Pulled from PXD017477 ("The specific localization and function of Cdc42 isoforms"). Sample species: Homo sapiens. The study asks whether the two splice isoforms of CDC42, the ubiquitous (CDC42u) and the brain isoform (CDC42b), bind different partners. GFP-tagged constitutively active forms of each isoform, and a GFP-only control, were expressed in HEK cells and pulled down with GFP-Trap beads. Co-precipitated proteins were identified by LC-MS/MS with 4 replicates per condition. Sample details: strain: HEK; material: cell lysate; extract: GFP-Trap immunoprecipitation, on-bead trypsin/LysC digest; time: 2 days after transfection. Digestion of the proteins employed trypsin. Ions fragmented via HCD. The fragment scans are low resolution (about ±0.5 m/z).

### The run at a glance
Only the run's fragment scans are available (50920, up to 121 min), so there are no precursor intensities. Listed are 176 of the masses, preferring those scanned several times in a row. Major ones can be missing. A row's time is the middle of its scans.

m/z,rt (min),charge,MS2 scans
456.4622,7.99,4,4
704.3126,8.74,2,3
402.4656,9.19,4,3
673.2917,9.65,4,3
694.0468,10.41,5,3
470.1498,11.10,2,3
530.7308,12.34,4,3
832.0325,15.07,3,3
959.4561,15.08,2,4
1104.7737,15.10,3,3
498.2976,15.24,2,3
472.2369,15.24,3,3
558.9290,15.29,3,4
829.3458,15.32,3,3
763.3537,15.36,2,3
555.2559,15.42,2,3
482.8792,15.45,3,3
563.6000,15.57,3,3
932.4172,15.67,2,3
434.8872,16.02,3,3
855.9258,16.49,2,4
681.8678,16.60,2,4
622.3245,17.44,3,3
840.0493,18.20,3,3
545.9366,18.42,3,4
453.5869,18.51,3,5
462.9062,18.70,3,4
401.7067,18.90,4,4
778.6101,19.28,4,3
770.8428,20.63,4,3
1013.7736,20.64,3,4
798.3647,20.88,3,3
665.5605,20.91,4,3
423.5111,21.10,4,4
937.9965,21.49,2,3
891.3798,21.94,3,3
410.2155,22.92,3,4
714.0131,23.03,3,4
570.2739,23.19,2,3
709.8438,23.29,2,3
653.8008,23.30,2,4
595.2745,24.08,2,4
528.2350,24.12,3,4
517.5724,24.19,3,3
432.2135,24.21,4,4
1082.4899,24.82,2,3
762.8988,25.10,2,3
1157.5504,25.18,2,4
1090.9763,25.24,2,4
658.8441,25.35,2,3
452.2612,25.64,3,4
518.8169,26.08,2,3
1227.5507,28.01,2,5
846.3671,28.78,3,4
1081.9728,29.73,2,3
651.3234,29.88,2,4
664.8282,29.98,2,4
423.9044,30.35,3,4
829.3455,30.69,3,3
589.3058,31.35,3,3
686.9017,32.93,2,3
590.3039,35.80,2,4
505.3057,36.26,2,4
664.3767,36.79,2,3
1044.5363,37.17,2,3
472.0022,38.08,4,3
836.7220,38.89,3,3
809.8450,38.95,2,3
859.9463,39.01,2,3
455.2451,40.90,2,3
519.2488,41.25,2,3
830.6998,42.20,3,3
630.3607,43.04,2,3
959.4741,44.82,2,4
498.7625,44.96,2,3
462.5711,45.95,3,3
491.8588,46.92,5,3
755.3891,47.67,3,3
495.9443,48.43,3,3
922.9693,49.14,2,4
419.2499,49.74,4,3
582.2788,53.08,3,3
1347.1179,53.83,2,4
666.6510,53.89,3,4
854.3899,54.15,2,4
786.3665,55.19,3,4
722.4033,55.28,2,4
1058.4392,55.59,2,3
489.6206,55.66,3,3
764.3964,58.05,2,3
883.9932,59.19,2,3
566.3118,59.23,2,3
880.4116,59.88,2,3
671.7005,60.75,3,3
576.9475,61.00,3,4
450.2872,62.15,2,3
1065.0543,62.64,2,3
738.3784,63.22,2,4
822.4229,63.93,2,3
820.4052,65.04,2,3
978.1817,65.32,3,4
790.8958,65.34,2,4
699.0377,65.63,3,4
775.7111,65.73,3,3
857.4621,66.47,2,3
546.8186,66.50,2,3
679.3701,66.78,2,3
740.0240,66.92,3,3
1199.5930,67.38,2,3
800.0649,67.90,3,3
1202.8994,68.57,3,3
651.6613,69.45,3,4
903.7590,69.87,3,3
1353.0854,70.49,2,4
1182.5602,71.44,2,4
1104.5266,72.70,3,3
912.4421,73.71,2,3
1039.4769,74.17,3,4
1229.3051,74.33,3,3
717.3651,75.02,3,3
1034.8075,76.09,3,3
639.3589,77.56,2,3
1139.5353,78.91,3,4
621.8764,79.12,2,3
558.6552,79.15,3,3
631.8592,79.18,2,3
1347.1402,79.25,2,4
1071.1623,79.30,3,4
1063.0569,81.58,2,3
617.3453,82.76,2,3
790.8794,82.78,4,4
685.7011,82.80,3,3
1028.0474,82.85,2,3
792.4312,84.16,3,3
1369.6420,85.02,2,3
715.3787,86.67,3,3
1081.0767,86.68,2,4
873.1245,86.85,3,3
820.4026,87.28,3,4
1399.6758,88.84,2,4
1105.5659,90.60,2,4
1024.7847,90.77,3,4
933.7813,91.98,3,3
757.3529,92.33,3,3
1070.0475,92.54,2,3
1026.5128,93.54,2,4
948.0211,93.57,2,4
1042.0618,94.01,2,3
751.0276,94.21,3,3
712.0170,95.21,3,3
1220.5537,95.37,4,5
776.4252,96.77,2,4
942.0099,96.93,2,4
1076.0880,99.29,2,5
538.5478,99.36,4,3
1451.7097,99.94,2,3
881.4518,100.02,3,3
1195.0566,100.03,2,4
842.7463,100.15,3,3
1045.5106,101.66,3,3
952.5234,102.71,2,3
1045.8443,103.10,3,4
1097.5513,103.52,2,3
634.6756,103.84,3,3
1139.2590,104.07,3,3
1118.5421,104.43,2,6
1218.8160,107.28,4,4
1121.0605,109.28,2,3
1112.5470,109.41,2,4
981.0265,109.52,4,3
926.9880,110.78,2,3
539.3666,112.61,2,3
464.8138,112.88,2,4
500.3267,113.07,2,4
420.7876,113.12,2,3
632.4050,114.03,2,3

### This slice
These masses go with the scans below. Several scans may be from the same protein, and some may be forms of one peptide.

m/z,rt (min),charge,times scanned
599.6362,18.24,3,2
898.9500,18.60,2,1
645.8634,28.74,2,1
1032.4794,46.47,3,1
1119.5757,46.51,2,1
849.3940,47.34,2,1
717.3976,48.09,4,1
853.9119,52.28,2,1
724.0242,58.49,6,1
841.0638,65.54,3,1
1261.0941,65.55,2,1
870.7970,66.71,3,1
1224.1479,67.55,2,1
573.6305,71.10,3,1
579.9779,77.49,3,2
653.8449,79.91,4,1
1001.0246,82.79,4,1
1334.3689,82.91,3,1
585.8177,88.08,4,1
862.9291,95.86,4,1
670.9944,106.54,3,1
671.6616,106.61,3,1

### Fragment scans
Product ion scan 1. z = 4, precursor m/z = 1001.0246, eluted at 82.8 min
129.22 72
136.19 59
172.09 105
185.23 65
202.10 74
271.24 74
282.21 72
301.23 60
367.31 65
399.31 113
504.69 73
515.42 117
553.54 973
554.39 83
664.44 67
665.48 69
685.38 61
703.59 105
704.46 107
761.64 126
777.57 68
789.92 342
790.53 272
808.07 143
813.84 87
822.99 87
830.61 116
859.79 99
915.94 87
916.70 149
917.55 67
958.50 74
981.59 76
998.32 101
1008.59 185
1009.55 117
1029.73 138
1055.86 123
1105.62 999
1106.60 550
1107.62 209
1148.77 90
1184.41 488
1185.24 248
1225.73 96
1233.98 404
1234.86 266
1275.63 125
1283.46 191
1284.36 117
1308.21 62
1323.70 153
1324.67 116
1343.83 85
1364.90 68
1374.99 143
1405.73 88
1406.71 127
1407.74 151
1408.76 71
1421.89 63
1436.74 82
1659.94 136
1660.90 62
Candidate: HYLHIIENKPLYPVIYDSNGVVLSMPPIINGDHSR [0.99]
From: Phenylalanine--tRNA ligase beta subunit (FARSB, Q9NSD9)
Fragment assignments:
136.19  imm(Y)
301.23  b2
399.31  y3
504.69  y9++
553.54  y10++
664.44  b5
685.38  y6
761.64  b12++
777.57  b6
789.92  b20+++
822.99  b21+++
859.79  b14++
915.94  b15++
1008.59  y9
1009.55  y9 13C
1105.62  y10
1106.60  y10 13C
1148.77  b9
1184.41  b20++
1233.98  b21++
1283.46  b22++
1323.70  y12
1324.67  y12 13C
1436.74  y13

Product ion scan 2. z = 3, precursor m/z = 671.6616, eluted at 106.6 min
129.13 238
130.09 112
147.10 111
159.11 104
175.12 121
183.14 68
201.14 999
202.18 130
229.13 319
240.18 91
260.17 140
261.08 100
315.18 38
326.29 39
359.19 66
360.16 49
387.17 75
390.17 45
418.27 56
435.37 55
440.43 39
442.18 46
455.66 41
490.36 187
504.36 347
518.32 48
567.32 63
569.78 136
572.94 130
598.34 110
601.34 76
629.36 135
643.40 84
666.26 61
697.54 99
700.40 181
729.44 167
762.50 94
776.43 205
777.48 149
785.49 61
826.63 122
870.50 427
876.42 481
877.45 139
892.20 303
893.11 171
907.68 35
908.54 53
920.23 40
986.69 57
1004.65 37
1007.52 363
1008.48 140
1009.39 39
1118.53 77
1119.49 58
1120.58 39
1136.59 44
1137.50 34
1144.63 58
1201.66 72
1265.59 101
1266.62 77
Candidate: DLMEEKFDQVCQWVLK isolated at M+2 [0.80] or DLMEEKFDQVCQ[+0.9840]WVLK isolated at M+1 [0.05]
From: Serine/threonine-protein kinase mTOR (MTOR, P42345)
Fragment assignments, assuming the first:
129.13  y1-H2O
147.10  y1
159.11  imm(W)
201.14  a2
229.13  b2
260.17  y2
359.19  y3
360.16  b3
697.54  y11++
776.43  y6
826.63  y13++
876.42  b14++
892.20  y14++
1136.59  b9
1137.50  b9 13C
1265.59  y10
1266.62  y10 13C

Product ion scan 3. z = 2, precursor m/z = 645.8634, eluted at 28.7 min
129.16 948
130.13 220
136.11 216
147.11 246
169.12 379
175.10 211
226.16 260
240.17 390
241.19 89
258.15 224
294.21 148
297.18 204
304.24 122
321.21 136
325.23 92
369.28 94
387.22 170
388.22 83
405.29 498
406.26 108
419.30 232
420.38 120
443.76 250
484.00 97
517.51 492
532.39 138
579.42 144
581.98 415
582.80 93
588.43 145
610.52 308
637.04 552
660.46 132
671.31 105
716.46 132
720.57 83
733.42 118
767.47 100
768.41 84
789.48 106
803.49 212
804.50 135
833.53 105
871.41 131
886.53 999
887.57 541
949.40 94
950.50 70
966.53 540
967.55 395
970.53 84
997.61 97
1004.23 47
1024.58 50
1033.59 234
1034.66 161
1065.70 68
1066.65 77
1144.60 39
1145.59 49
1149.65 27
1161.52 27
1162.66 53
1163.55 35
Candidate: EKFPEKIPFR [0.95] or KEFPEKIPFR [0.05]
From: Serine/threonine-protein kinase mTOR (MTOR, P42345)
Fragment assignments, assuming the first:
175.10  y1
240.17  b2-H2O
258.15  b2
304.24  y2-H2O
387.22  b3-H2O
405.29  b3
406.26  b3 13C
419.30  y3
443.76  y7++
517.51  y8++
532.39  y4
637.04  precursor-H2O++
660.46  y5
789.48  y6
886.53  y7
887.57  y7 13C
1033.59  y8
1034.66  y8 13C
1144.60  y9-NH3

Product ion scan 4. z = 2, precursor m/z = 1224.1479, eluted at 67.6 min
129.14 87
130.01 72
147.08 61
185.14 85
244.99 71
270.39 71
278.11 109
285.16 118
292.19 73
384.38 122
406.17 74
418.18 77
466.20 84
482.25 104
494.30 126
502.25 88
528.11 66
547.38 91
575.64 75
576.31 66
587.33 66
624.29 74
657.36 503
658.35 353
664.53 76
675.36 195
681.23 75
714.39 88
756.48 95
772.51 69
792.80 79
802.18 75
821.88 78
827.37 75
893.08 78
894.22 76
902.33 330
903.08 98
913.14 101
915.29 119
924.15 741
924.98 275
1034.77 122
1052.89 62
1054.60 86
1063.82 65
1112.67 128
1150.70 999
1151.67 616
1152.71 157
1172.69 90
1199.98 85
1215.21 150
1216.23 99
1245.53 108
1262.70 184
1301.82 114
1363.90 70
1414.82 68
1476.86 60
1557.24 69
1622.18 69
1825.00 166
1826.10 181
Candidate: RALVAIGTHDLDTLSGPFTYTAK [0.90]
From: Phenylalanine--tRNA ligase beta subunit (FARSB, Q9NSD9)
Fragment assignments:
129.14  a1 or y1-H2O
147.08  y1
482.25  y4
494.30  b5-NH3
624.29  b6
664.53  b7-NH3
681.23  b7
827.37  y7
924.15  b18-H2O++
1034.77  b10
1215.21  precursor-H2O++
1245.53  b12-NH3
1262.70  b12
1363.90  b13
1476.86  b14

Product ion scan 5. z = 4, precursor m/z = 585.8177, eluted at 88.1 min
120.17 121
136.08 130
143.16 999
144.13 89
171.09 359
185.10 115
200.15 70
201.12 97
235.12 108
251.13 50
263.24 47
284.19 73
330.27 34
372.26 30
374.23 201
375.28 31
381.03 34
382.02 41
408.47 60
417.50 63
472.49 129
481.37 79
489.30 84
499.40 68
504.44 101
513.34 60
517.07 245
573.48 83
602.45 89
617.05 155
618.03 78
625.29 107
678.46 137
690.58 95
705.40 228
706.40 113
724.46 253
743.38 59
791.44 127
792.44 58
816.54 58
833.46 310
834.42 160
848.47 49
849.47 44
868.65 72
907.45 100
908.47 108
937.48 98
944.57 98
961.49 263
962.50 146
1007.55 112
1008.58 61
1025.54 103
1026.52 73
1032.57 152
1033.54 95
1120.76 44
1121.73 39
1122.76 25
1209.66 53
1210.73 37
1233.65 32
Candidate: AVLALHQDLFSLAQQCIDKAR [0.90]
From: Serine/threonine-protein kinase mTOR (MTOR, P42345)
Fragment assignments:
120.17  imm(F)
143.16  a2
171.09  b2
284.19  b3
374.23  y3
375.28  y3 13C
489.30  y4
573.48  y10++
602.45  y5
617.05  y11++
625.29  y16+++
690.58  b13++ or y12++
705.40  y6
706.40  y6 13C
833.46  y7
834.42  y7 13C
848.47  b8
868.65  y15++
944.57  b9-NH3
961.49  y8
962.50  y8 13C
1032.57  y9
1033.54  y9 13C

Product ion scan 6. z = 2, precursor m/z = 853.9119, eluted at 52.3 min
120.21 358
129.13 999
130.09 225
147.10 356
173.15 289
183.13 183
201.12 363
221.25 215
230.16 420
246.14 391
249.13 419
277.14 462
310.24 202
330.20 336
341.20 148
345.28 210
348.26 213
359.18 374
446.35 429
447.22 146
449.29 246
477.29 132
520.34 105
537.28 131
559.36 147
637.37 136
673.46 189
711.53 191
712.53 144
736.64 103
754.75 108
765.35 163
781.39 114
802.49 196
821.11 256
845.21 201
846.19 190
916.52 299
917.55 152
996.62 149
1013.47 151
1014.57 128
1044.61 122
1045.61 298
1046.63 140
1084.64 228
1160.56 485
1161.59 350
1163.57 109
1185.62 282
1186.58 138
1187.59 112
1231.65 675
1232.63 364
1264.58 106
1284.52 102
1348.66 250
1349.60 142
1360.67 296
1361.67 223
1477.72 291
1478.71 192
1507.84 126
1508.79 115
Candidate: TKEYTACELMNIYK [0.90]
From: Phenylalanine--tRNA ligase beta subunit (FARSB, Q9NSD9)
Fragment assignments:
129.13  y1-H2O
147.10  y1
230.16  b2
310.24  y2
341.20  b3-H2O
359.18  b3
520.34  y4-NH3 or b9++
537.28  y4
781.39  y6
845.21  precursor-H2O++
1013.47  y8
1084.64  y9
1185.62  y10
1186.58  y10 13C
1284.52  b11
1348.66  y11
1349.60  y11 13C
1477.72  y12
1478.71  y12 13C

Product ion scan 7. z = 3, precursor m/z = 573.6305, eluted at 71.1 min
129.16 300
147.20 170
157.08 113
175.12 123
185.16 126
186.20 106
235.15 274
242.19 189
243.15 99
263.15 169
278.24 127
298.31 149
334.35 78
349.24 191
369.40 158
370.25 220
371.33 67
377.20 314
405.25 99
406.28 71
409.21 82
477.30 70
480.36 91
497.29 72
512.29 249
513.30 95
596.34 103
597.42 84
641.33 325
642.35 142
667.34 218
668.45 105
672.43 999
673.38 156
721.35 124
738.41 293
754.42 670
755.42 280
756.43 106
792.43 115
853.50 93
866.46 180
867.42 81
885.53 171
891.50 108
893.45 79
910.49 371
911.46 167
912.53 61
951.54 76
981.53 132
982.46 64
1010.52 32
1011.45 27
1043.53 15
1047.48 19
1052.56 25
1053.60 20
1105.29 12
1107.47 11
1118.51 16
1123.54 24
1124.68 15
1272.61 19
Candidate: LQQPEAAAGVLEYAMK [0.99]
From: Serine/threonine-protein kinase mTOR (MTOR, P42345)
Fragment assignments:
129.16  y1-H2O
147.20  y1
175.12  y3++
242.19  b2
278.24  y2
334.35  b6++
349.24  y3
370.25  b3
371.33  b3 13C
405.25  b8++
512.29  y4
513.30  y4 13C
596.34  b5
641.33  y5
642.35  y5 13C
667.34  b6
668.45  b6 13C
721.35  b7-NH3 or b14++
738.41  b7
754.42  y6
755.42  y6 13C
792.43  b8-NH3
853.50  y7
866.46  b9
867.42  b9 13C
893.45  y8-NH3
910.49  y8
911.46  y8 13C
981.53  y9
982.46  y9 13C
1052.56  y10
1053.60  y10 13C
1123.54  y11
1124.68  y11 13C

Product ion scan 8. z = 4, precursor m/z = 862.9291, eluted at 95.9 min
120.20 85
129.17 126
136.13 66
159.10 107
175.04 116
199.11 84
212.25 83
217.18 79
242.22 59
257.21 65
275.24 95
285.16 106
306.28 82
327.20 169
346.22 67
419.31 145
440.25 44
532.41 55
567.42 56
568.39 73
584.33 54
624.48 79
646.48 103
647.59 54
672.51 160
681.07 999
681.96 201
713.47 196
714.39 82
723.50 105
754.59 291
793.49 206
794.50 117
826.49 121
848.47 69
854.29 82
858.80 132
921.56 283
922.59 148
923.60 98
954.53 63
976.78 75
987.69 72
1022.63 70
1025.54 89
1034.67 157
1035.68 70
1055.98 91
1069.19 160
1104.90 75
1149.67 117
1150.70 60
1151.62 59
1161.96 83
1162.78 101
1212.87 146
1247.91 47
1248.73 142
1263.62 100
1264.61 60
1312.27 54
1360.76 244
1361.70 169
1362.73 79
Candidate: HFGELEIQATWYEKLHEWEDALVAYDKK [0.99]
From: Serine/threonine-protein kinase mTOR (MTOR, P42345)
Fragment assignments:
120.20  imm(F)
129.17  y1-H2O
136.13  imm(Y)
159.10  imm(W)
275.24  y2
285.16  b2
584.33  b5
624.48  y5
713.47  b6
714.39  b6 13C
723.50  y6
826.49  b7
954.53  b8
1022.63  y9
1025.54  b9
1069.19  y17++
1104.90  y27+++
1149.67  b18++
1161.96  y18++
1212.87  y19++
1312.27  y21++

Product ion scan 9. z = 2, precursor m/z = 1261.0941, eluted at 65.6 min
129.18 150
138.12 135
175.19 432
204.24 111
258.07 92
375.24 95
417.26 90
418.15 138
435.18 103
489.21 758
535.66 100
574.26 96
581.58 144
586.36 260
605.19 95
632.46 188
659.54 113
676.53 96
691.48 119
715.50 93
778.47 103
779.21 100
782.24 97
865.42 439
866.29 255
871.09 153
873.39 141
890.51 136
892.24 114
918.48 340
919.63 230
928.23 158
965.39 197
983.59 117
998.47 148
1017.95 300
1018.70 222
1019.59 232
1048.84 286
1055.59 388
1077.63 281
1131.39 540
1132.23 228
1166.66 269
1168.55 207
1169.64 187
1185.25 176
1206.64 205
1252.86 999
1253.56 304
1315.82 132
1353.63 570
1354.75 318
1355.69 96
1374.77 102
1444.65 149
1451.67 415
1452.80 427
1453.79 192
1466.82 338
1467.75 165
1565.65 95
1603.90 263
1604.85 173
Candidate: FYDQLNHHIFELVSSSDANER [0.99]
From: Serine/threonine-protein kinase mTOR (MTOR, P42345)
Fragment assignments:
175.19  y1
418.15  y3
489.21  y4
586.36  y5-H2O
691.48  y6
778.47  y7
865.42  y8
866.29  y8 13C
871.09  y15++
890.51  a7
918.48  b7
919.63  b7 13C
928.23  y16++
1048.84  y18++
1055.59  b8
1077.63  y10
1168.55  b9
1169.64  b9 13C
1206.64  y11
1315.82  b10
1353.63  y12
1354.75  y12 13C
1444.65  b11
1466.82  y13
1467.75  y13 13C
1603.90  y14
1604.85  y14 13C

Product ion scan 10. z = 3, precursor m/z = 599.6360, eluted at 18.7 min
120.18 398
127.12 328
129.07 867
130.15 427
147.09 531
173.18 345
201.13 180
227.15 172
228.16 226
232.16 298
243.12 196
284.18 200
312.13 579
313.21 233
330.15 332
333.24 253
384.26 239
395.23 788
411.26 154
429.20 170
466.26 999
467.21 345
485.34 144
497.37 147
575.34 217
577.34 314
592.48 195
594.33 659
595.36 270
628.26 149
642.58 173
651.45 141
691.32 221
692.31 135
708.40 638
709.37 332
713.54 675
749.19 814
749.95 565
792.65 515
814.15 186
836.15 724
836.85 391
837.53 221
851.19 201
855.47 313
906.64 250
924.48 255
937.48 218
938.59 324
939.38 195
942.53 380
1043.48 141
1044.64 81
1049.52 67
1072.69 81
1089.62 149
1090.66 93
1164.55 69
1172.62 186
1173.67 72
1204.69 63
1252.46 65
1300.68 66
Candidate: GPQTLKETSFNQAYGR [0.99]
From: Serine/threonine-protein kinase mTOR (MTOR, P42345)
Fragment assignments:
120.18  imm(F)
127.12  a2
232.16  y2
384.26  b4
395.23  y3
466.26  y4
467.21  y4 13C
497.37  b5
577.34  y5-NH3
594.33  y5
595.36  y5 13C
691.32  y6-NH3
708.40  y6
709.37  y6 13C
855.47  y7
924.48  b9-H2O or y8-H2O
942.53  b9 or y8
1043.48  y9
1044.64  y9 13C
1089.62  b10
1090.66  b10 13C
1172.62  y10
1173.67  y10 13C
1300.68  y11

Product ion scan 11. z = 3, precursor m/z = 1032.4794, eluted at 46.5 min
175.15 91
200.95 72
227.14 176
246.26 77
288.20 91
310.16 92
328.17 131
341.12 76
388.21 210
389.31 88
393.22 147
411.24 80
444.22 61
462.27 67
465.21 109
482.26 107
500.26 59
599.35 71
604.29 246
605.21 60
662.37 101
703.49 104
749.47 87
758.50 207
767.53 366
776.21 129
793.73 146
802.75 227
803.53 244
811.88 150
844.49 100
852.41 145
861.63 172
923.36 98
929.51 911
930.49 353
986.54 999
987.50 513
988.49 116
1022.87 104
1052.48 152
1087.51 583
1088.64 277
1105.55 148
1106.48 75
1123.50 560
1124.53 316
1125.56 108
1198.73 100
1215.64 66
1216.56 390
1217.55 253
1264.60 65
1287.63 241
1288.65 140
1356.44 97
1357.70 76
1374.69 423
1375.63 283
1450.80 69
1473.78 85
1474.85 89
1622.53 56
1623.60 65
Candidate: EASACPGHVEAAPETTAVSAETGPEVTDAAAR [0.90]
From: Protein MGARP (MGARP, Q8TDB4)
Fragment assignments:
175.15  y1
200.95  b2
246.26  y2
288.20  b3
341.12  b4-H2O
388.21  y4
444.22  b5-H2O
462.27  b5
465.21  y9++
604.29  y6
605.21  y6 13C
703.49  y7
767.53  b16-H2O++
776.21  b16++
811.88  b17++
852.41  b9
861.63  b18++
929.51  y9
930.49  y9 13C
986.54  y10
987.50  y10 13C
1022.87  y21++
1052.48  b11
1087.51  y11
1088.64  y11 13C
1105.55  b12-H2O
1106.48  b12-H2O 13C
1123.50  b12
1124.53  b12 13C
1216.56  y12
1217.55  y12 13C
1287.63  y13
1288.65  y13 13C
1357.70  y14-NH3
1374.69  y14
1375.63  y14 13C
1450.80  b15
1473.78  y15
1474.85  y31-H2O++

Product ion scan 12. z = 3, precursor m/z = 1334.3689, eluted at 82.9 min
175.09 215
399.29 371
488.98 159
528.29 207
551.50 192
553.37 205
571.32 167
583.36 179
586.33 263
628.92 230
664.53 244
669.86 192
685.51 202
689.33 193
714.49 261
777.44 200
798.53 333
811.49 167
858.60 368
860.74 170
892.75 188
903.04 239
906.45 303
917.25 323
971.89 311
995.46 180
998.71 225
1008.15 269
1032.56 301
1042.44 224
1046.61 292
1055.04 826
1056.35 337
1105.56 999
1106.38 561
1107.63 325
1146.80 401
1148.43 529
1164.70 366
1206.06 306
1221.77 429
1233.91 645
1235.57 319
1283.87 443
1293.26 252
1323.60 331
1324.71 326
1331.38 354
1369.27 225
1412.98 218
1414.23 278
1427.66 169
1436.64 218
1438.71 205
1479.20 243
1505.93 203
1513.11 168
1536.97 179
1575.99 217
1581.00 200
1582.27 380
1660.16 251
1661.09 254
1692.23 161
The same neutral mass as scan 1, at another charge and at about the same time. Recurring here: that scan's b6, b9, b21++, y3, y6, y10, y12 and y13.
Candidate: HYLHIIENKPLYPVIYDSNGVVLSMPPIINGDHSR [0.99]
From: Phenylalanine--tRNA ligase beta subunit (FARSB, Q9NSD9)
Fragment assignments:
175.09  y1
399.29  y3
553.37  y10++ or y5-H2O
571.32  y5
685.51  y6
777.44  b6
798.53  y7
906.45  b7
995.46  y19-H2O++
998.71  b26+++
1032.56  y28+++
1055.04  b17++
1105.56  y10
1106.38  y10 13C
1146.80  b19-H2O++
1148.43  b9
1233.91  b21++
1323.60  y12
1324.71  y12 13C
1427.66  y26++
1436.64  y13
1536.97  b27-H2O++

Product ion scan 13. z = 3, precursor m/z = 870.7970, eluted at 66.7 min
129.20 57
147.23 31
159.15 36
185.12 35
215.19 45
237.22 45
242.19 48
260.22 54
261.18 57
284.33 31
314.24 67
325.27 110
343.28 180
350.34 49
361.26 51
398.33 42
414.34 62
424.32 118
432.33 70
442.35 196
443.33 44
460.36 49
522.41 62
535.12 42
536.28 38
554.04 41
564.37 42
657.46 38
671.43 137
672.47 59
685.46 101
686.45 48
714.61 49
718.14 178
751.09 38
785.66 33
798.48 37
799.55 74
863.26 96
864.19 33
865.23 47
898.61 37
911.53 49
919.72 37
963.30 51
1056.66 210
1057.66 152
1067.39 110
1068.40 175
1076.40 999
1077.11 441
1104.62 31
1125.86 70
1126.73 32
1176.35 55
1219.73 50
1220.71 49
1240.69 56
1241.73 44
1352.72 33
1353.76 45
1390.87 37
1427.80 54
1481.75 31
Candidate: TGTTVPESIHSFIGDGLVKPEALNK [0.99]
From: Serine/threonine-protein kinase mTOR (MTOR, P42345)
Fragment assignments:
129.20  y1-H2O
147.23  y1
159.15  b2
242.19  b3-H2O
260.22  b3
261.18  y2
343.28  b4-H2O
361.26  b4
442.35  b5-H2O
443.33  b5-H2O 13C
460.36  b5
671.43  y6
672.47  y6 13C
685.46  y19+++
714.61  b14++
718.14  y20+++
799.55  y7
863.26  y16++
898.61  y8
919.72  y17++
963.30  y18++
1067.39  y20-H2O++
1076.40  y20++
1125.86  y21++
1176.35  y22++
1240.69  y12
1241.73  y12 13C
1352.72  b13-H2O
1353.76  y13
1427.80  b14

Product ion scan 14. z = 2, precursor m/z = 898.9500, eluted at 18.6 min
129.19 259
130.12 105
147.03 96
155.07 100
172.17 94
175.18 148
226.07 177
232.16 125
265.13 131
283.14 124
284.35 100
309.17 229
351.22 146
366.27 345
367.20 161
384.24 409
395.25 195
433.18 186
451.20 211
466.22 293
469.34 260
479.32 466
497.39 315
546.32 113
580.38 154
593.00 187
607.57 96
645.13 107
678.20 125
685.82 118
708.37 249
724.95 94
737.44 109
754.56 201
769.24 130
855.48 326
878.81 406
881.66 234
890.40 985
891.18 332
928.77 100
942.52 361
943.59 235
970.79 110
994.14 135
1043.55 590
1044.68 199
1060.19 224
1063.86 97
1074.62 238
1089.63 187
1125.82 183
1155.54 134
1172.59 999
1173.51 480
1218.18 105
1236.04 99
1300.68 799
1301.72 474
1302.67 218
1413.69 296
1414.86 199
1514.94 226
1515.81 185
The same neutral mass as scan 10, at another charge and at about the same time. The peaks in common include that scan's b10, y2, y3, y4, y6, y9, y10 and y11.
Candidate: GPQTLKETSFNQAYGR [0.99]
From: Serine/threonine-protein kinase mTOR (MTOR, P42345)
Fragment assignments:
155.07  b2
175.18  y1
232.16  y2
265.13  b3-H2O
283.14  b3
366.27  b4-H2O
384.24  b4
395.25  y3
466.22  y4
469.34  a5
479.32  b5-H2O
497.39  b5
708.37  y6
737.44  b7-NH3
754.56  b7
855.48  y7 or b8
890.40  precursor-H2O++
942.52  y8
943.59  y8 13C
1043.55  y9
1044.68  y9 13C
1089.63  b10
1155.54  y10-NH3
1172.59  y10
1173.51  y10 13C
1300.68  y11
1301.72  y11 13C
1413.69  y12
1414.86  y12 13C
1514.94  y13
1515.81  y13 13C

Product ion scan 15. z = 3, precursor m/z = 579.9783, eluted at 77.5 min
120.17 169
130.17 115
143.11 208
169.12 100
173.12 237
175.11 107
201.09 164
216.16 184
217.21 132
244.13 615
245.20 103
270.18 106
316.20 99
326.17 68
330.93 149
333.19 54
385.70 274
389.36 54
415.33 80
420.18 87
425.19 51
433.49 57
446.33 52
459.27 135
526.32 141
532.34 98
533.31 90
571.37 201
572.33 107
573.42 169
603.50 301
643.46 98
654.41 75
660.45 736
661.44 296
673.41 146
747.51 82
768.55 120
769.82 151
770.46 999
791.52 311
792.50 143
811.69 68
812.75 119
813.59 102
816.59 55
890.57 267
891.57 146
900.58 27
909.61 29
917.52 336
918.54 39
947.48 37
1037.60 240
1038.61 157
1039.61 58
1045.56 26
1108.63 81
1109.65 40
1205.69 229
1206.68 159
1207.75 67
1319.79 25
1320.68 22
Candidate: LSSMNPAFVMPFLRK [0.99]
From: Serine/threonine-protein kinase mTOR (MTOR, P42345)
Fragment assignments:
120.17  imm(F)
130.17  y1-NH3
173.12  a2
201.09  b2
270.18  b3-H2O
330.93  y5++
425.19  b8++
603.50  y10++
643.46  y5-NH3
660.45  y5
661.44  y5 13C
769.82  y13++
791.52  y6
792.50  y6 13C
812.75  y14++
890.57  y7
891.57  y7 13C
947.48  b9
1037.60  y8
1038.61  y8 13C
1108.63  y9
1109.65  y9 13C
1205.69  y10
1206.68  y10 13C
1319.79  y11
1320.68  y11 13C

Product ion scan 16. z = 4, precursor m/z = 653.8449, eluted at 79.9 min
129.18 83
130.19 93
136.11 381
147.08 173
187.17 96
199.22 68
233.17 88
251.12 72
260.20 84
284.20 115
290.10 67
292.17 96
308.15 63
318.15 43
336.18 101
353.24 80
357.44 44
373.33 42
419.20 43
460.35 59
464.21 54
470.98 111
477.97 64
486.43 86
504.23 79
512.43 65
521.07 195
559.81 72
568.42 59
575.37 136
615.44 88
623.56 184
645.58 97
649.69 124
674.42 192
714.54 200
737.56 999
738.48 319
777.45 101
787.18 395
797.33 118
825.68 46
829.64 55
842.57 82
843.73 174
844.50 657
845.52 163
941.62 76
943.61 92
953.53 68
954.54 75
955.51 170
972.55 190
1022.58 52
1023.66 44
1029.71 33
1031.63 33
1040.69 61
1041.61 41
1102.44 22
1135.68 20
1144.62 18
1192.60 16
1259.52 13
Candidate: LTGRDFSHDDTLDVPTQVELLIK [0.99]
From: Serine/threonine-protein kinase mTOR (MTOR, P42345)
Fragment assignments:
129.18  y1-H2O
130.19  y1-NH3
147.08  y1
187.17  a2 or y3++
260.20  y2
308.15  y5++
373.33  y3
486.43  y4
521.07  y9++
615.44  y5
623.56  b11++
649.69  precursor-H2O++++
714.54  y6
737.56  b13++
777.45  b7
787.18  b14++
825.68  y7-NH3
842.57  y7
943.61  y8
1022.58  y9-H2O
1029.71  b9
1040.69  y9
1041.61  y9 13C
1144.62  b10

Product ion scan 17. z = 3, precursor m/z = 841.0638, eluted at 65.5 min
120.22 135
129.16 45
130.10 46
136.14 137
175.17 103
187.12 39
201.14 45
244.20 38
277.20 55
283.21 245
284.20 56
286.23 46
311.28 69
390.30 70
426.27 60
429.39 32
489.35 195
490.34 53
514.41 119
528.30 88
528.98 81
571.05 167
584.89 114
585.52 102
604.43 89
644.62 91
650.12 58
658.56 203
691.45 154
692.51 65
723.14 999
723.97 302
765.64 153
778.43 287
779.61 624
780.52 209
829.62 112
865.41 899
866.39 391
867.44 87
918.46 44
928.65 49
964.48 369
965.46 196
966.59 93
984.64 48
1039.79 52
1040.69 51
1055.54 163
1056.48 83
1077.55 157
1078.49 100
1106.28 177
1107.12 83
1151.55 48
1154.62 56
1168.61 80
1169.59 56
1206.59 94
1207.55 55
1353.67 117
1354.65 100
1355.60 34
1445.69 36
The same neutral mass as scan 9, in a different charge state and at about the same time. The peaks in common include that scan's y1, y4, y6, y7, y8, y10, y11 and y12.
Candidate: FYDQLNHHIFELVSSSDANER [0.99]
From: Serine/threonine-protein kinase mTOR (MTOR, P42345)
Fragment assignments:
120.22  imm(F)
136.14  imm(Y)
175.17  y1
283.21  a2
286.23  y2-H2O
311.28  b2
426.27  b3
489.35  y4
490.34  y4 13C
528.30  b8++
584.89  b9++
658.56  b10++
691.45  y6
692.51  y6 13C
723.14  b11++
778.43  y7
779.61  b12++
865.41  y8
866.39  y8 13C
918.46  b7
964.48  y9
965.46  y9 13C
984.64  y17++
1039.79  y18-H2O++
1055.54  b8
1056.48  b8 13C
1077.55  y10
1078.49  y10 13C
1106.28  y19++
1151.55  b9-NH3
1168.61  b9
1169.59  b9 13C
1206.59  y11
1207.55  y11 13C
1353.67  y12
1354.65  y12 13C

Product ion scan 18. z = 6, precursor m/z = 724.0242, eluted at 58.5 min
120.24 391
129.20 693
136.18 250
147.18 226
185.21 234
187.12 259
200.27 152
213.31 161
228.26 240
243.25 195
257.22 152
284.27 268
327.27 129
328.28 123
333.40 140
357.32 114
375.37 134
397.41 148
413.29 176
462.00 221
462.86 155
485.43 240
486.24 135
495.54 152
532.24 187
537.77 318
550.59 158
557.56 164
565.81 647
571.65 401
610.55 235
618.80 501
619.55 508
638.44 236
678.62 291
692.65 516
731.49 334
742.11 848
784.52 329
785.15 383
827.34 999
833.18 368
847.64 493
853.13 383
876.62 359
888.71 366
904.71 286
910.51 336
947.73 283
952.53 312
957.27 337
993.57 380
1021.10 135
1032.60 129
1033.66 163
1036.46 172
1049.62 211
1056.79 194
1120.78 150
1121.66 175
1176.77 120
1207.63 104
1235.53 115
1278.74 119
Candidate: KIDAFQHMQHFVQTMQQQAQHAIATEDQQHKQELHK isolated at M+1 [0.95]
From: Serine/threonine-protein kinase mTOR (MTOR, P42345)
Fragment assignments:
120.24  imm(F)
129.20  y1-H2O
147.18  y1
284.27  y2
357.32  b3
397.41  y3
550.59  b9++
618.80  b10++
692.65  b11++
742.11  b12++
833.18  y21+++
853.13  y14++
876.62  y22+++
888.71  y15++
910.51  y23+++
957.27  y16++
1021.10  y17++
1056.79  y18++
1120.78  y19++

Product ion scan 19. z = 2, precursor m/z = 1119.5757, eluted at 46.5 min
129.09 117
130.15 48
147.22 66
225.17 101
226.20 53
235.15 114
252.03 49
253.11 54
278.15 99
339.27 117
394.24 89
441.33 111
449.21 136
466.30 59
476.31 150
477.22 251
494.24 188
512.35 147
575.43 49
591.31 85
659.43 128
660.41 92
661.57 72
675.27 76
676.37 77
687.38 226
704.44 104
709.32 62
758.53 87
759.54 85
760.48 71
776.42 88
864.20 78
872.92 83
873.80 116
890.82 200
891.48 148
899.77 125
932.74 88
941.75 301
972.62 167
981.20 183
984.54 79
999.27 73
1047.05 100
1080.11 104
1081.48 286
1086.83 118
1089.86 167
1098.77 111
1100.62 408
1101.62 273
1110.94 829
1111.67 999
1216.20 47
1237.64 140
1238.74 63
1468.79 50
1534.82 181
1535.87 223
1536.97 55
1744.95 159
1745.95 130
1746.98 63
Candidate: QLDHPLPTVHPQVTYAYMK [0.99]
From: Serine/threonine-protein kinase mTOR (MTOR, P42345)
Fragment assignments:
129.09  y1-H2O
147.22  y1
225.17  b2-NH3
278.15  y2
339.27  b3-H2O
441.33  y3
466.30  a4
476.31  b4-H2O
477.22  b4-NH3
494.24  b4
512.35  y4
591.31  b5
675.27  y5
676.37  a6
687.38  b6-NH3
704.44  b6
776.42  y6
872.92  y15++
899.77  b16++
932.74  y16-H2O++
941.75  y16++
981.20  b17++
984.54  b9-NH3
999.27  y17++
1100.62  y9
1101.62  y9 13C
1110.94  precursor-H2O++
1237.64  y10
1238.74  y10 13C
1534.82  y13
1535.87  a14
1744.95  y15
1745.95  y15 13C

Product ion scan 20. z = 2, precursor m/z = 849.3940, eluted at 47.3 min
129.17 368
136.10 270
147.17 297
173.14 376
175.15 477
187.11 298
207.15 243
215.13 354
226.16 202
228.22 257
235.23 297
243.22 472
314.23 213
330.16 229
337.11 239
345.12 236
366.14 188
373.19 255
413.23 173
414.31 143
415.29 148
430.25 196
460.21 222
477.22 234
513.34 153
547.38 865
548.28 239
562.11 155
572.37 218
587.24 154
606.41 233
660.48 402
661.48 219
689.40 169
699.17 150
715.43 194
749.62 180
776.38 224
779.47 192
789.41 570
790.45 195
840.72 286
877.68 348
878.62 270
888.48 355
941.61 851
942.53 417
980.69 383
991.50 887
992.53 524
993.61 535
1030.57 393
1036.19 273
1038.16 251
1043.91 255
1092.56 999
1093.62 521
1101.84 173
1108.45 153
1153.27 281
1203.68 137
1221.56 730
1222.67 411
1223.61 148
Candidate: FSNQETCVEIGESVR [0.90]
From: Ribose-phosphate pyrophosphokinase 1 (PRPS1, P60891)
Fragment assignments:
175.15  y1
207.15  a2
235.23  b2
460.21  b4-NH3
477.22  b4
547.38  y5
548.28  y5 13C
606.41  b5
660.48  y6
661.48  y6 13C
689.40  b6-H2O
789.41  y7
790.45  y7 13C
888.48  y8
991.50  y9
992.53  y9 13C
1092.56  y10
1093.62  y10 13C
1221.56  y11
1222.67  y11 13C

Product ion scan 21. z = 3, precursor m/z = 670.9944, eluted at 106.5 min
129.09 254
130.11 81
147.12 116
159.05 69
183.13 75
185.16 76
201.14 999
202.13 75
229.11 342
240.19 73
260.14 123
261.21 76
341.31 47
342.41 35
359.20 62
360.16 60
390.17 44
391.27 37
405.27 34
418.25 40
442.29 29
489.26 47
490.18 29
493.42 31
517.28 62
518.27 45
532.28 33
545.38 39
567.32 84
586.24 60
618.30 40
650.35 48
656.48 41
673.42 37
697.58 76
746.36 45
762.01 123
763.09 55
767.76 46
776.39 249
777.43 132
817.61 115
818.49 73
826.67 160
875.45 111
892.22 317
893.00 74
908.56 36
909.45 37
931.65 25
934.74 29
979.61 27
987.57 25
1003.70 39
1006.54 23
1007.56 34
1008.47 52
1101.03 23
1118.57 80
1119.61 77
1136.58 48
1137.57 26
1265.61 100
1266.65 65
Candidate: DLMEEKFDQVCQWVLK [0.90]
From: Serine/threonine-protein kinase mTOR (MTOR, P42345)
Fragment assignments:
129.09  y1-H2O
147.12  y1
159.05  imm(W)
201.14  a2
229.11  b2
260.14  y2
341.31  y3-H2O
359.20  y3
489.26  b4
545.38  y4
673.42  y5
697.58  y11++
746.36  b6
762.01  y12++
776.39  y6
777.43  y6 13C
826.67  y13++ or b13++
875.45  y7
892.22  y14++
1008.47  b8
1118.57  y9
1136.58  b9
1137.57  b9 13C
1265.61  y10
1266.65  y10 13C

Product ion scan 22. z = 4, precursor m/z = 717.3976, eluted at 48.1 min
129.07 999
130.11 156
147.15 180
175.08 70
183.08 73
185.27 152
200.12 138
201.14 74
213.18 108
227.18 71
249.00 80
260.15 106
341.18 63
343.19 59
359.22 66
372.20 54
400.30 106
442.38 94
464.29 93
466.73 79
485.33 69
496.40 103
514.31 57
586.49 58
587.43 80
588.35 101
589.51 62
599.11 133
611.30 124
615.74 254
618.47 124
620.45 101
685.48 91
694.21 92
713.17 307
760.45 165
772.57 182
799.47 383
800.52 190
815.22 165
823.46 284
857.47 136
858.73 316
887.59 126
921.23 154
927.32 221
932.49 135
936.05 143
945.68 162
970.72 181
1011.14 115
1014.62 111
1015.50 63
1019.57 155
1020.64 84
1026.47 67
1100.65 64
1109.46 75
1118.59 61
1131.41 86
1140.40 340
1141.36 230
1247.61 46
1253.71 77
Candidate: KTGTTVPESIHSFIGDGLVKPEALNKK [0.90]
From: Serine/threonine-protein kinase mTOR (MTOR, P42345)
Fragment assignments:
129.07  y1-H2O
147.15  y1
213.18  b2-NH3
343.19  b7++
372.20  y3-NH3
400.30  y7++
464.29  y8++
485.33  y4-NH3
588.35  b6
599.11  y11++
618.47  y17+++
713.17  precursor-H2O++++
799.47  y7
800.52  y7 13C
815.22  y15++
858.73  y16++
921.23  b18++
927.32  y17++ or y8
970.72  b19++
1014.62  b10
1015.50  b10 13C
1140.40  y21++

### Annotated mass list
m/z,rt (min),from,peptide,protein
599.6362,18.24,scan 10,GPQTLKETSFNQAYGR,MTOR
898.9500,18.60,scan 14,GPQTLKETSFNQAYGR,MTOR
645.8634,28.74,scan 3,EKFPEKIPFR,MTOR
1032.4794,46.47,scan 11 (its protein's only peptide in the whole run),EASACPGHVEAAPETTAVSAETGPEVTDAAAR,MGARP (rests on one peptide)
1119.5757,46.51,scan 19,QLDHPLPTVHPQVTYAYMK,MTOR
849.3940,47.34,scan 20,FSNQETCVEIGESVR,PRPS1
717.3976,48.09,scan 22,KTGTTVPESIHSFIGDGLVKPEALNKK,MTOR
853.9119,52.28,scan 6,TKEYTACELMNIYK,FARSB
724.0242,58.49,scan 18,KIDAFQHMQHFVQTMQQQAQHAIATEDQQHKQELHK isolated at M+1,MTOR
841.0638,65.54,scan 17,FYDQLNHHIFELVSSSDANER,MTOR
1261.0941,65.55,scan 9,FYDQLNHHIFELVSSSDANER,MTOR
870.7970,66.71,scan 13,TGTTVPESIHSFIGDGLVKPEALNK,MTOR
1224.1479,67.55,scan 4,RALVAIGTHDLDTLSGPFTYTAK,FARSB
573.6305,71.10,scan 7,LQQPEAAAGVLEYAMK,MTOR
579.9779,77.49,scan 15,LSSMNPAFVMPFLRK,MTOR
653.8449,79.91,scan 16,LTGRDFSHDDTLDVPTQVELLIK,MTOR
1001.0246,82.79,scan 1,HYLHIIENKPLYPVIYDSNGVVLSMPPIINGDHSR,FARSB
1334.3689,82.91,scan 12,HYLHIIENKPLYPVIYDSNGVVLSMPPIINGDHSR,FARSB
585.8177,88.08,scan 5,AVLALHQDLFSLAQQCIDKAR,MTOR
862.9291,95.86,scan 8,HFGELEIQATWYEKLHEWEDALVAYDKK,MTOR
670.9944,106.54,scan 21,DLMEEKFDQVCQWVLK,MTOR
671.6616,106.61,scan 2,DLMEEKFDQVCQWVLK isolated at M+2 (uncertain),MTOR

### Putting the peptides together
- Scans 1, 4, 6 and 12: 3 peptides of Phenylalanine--tRNA ligase beta subunit (FARSB, Q9NSD9). These scans cover residues 154-176, 189-202 and 209-243 of its 589 residues.
- Scans 2, 3, 5, 7, 8, 9, 10, 13, 14, 15, 16, 17, 18, 19, 21 and 22: 13 peptides of Serine/threonine-protein kinase mTOR (MTOR, P42345). These scans cover residues 63-83, 364-379, 718-732, 1423-1466, 1548-1568, 1684-1702, 1710-1745, 2061-2076, 2369-2378, 2470-2496 and 2508-2530 of its 2549 residues.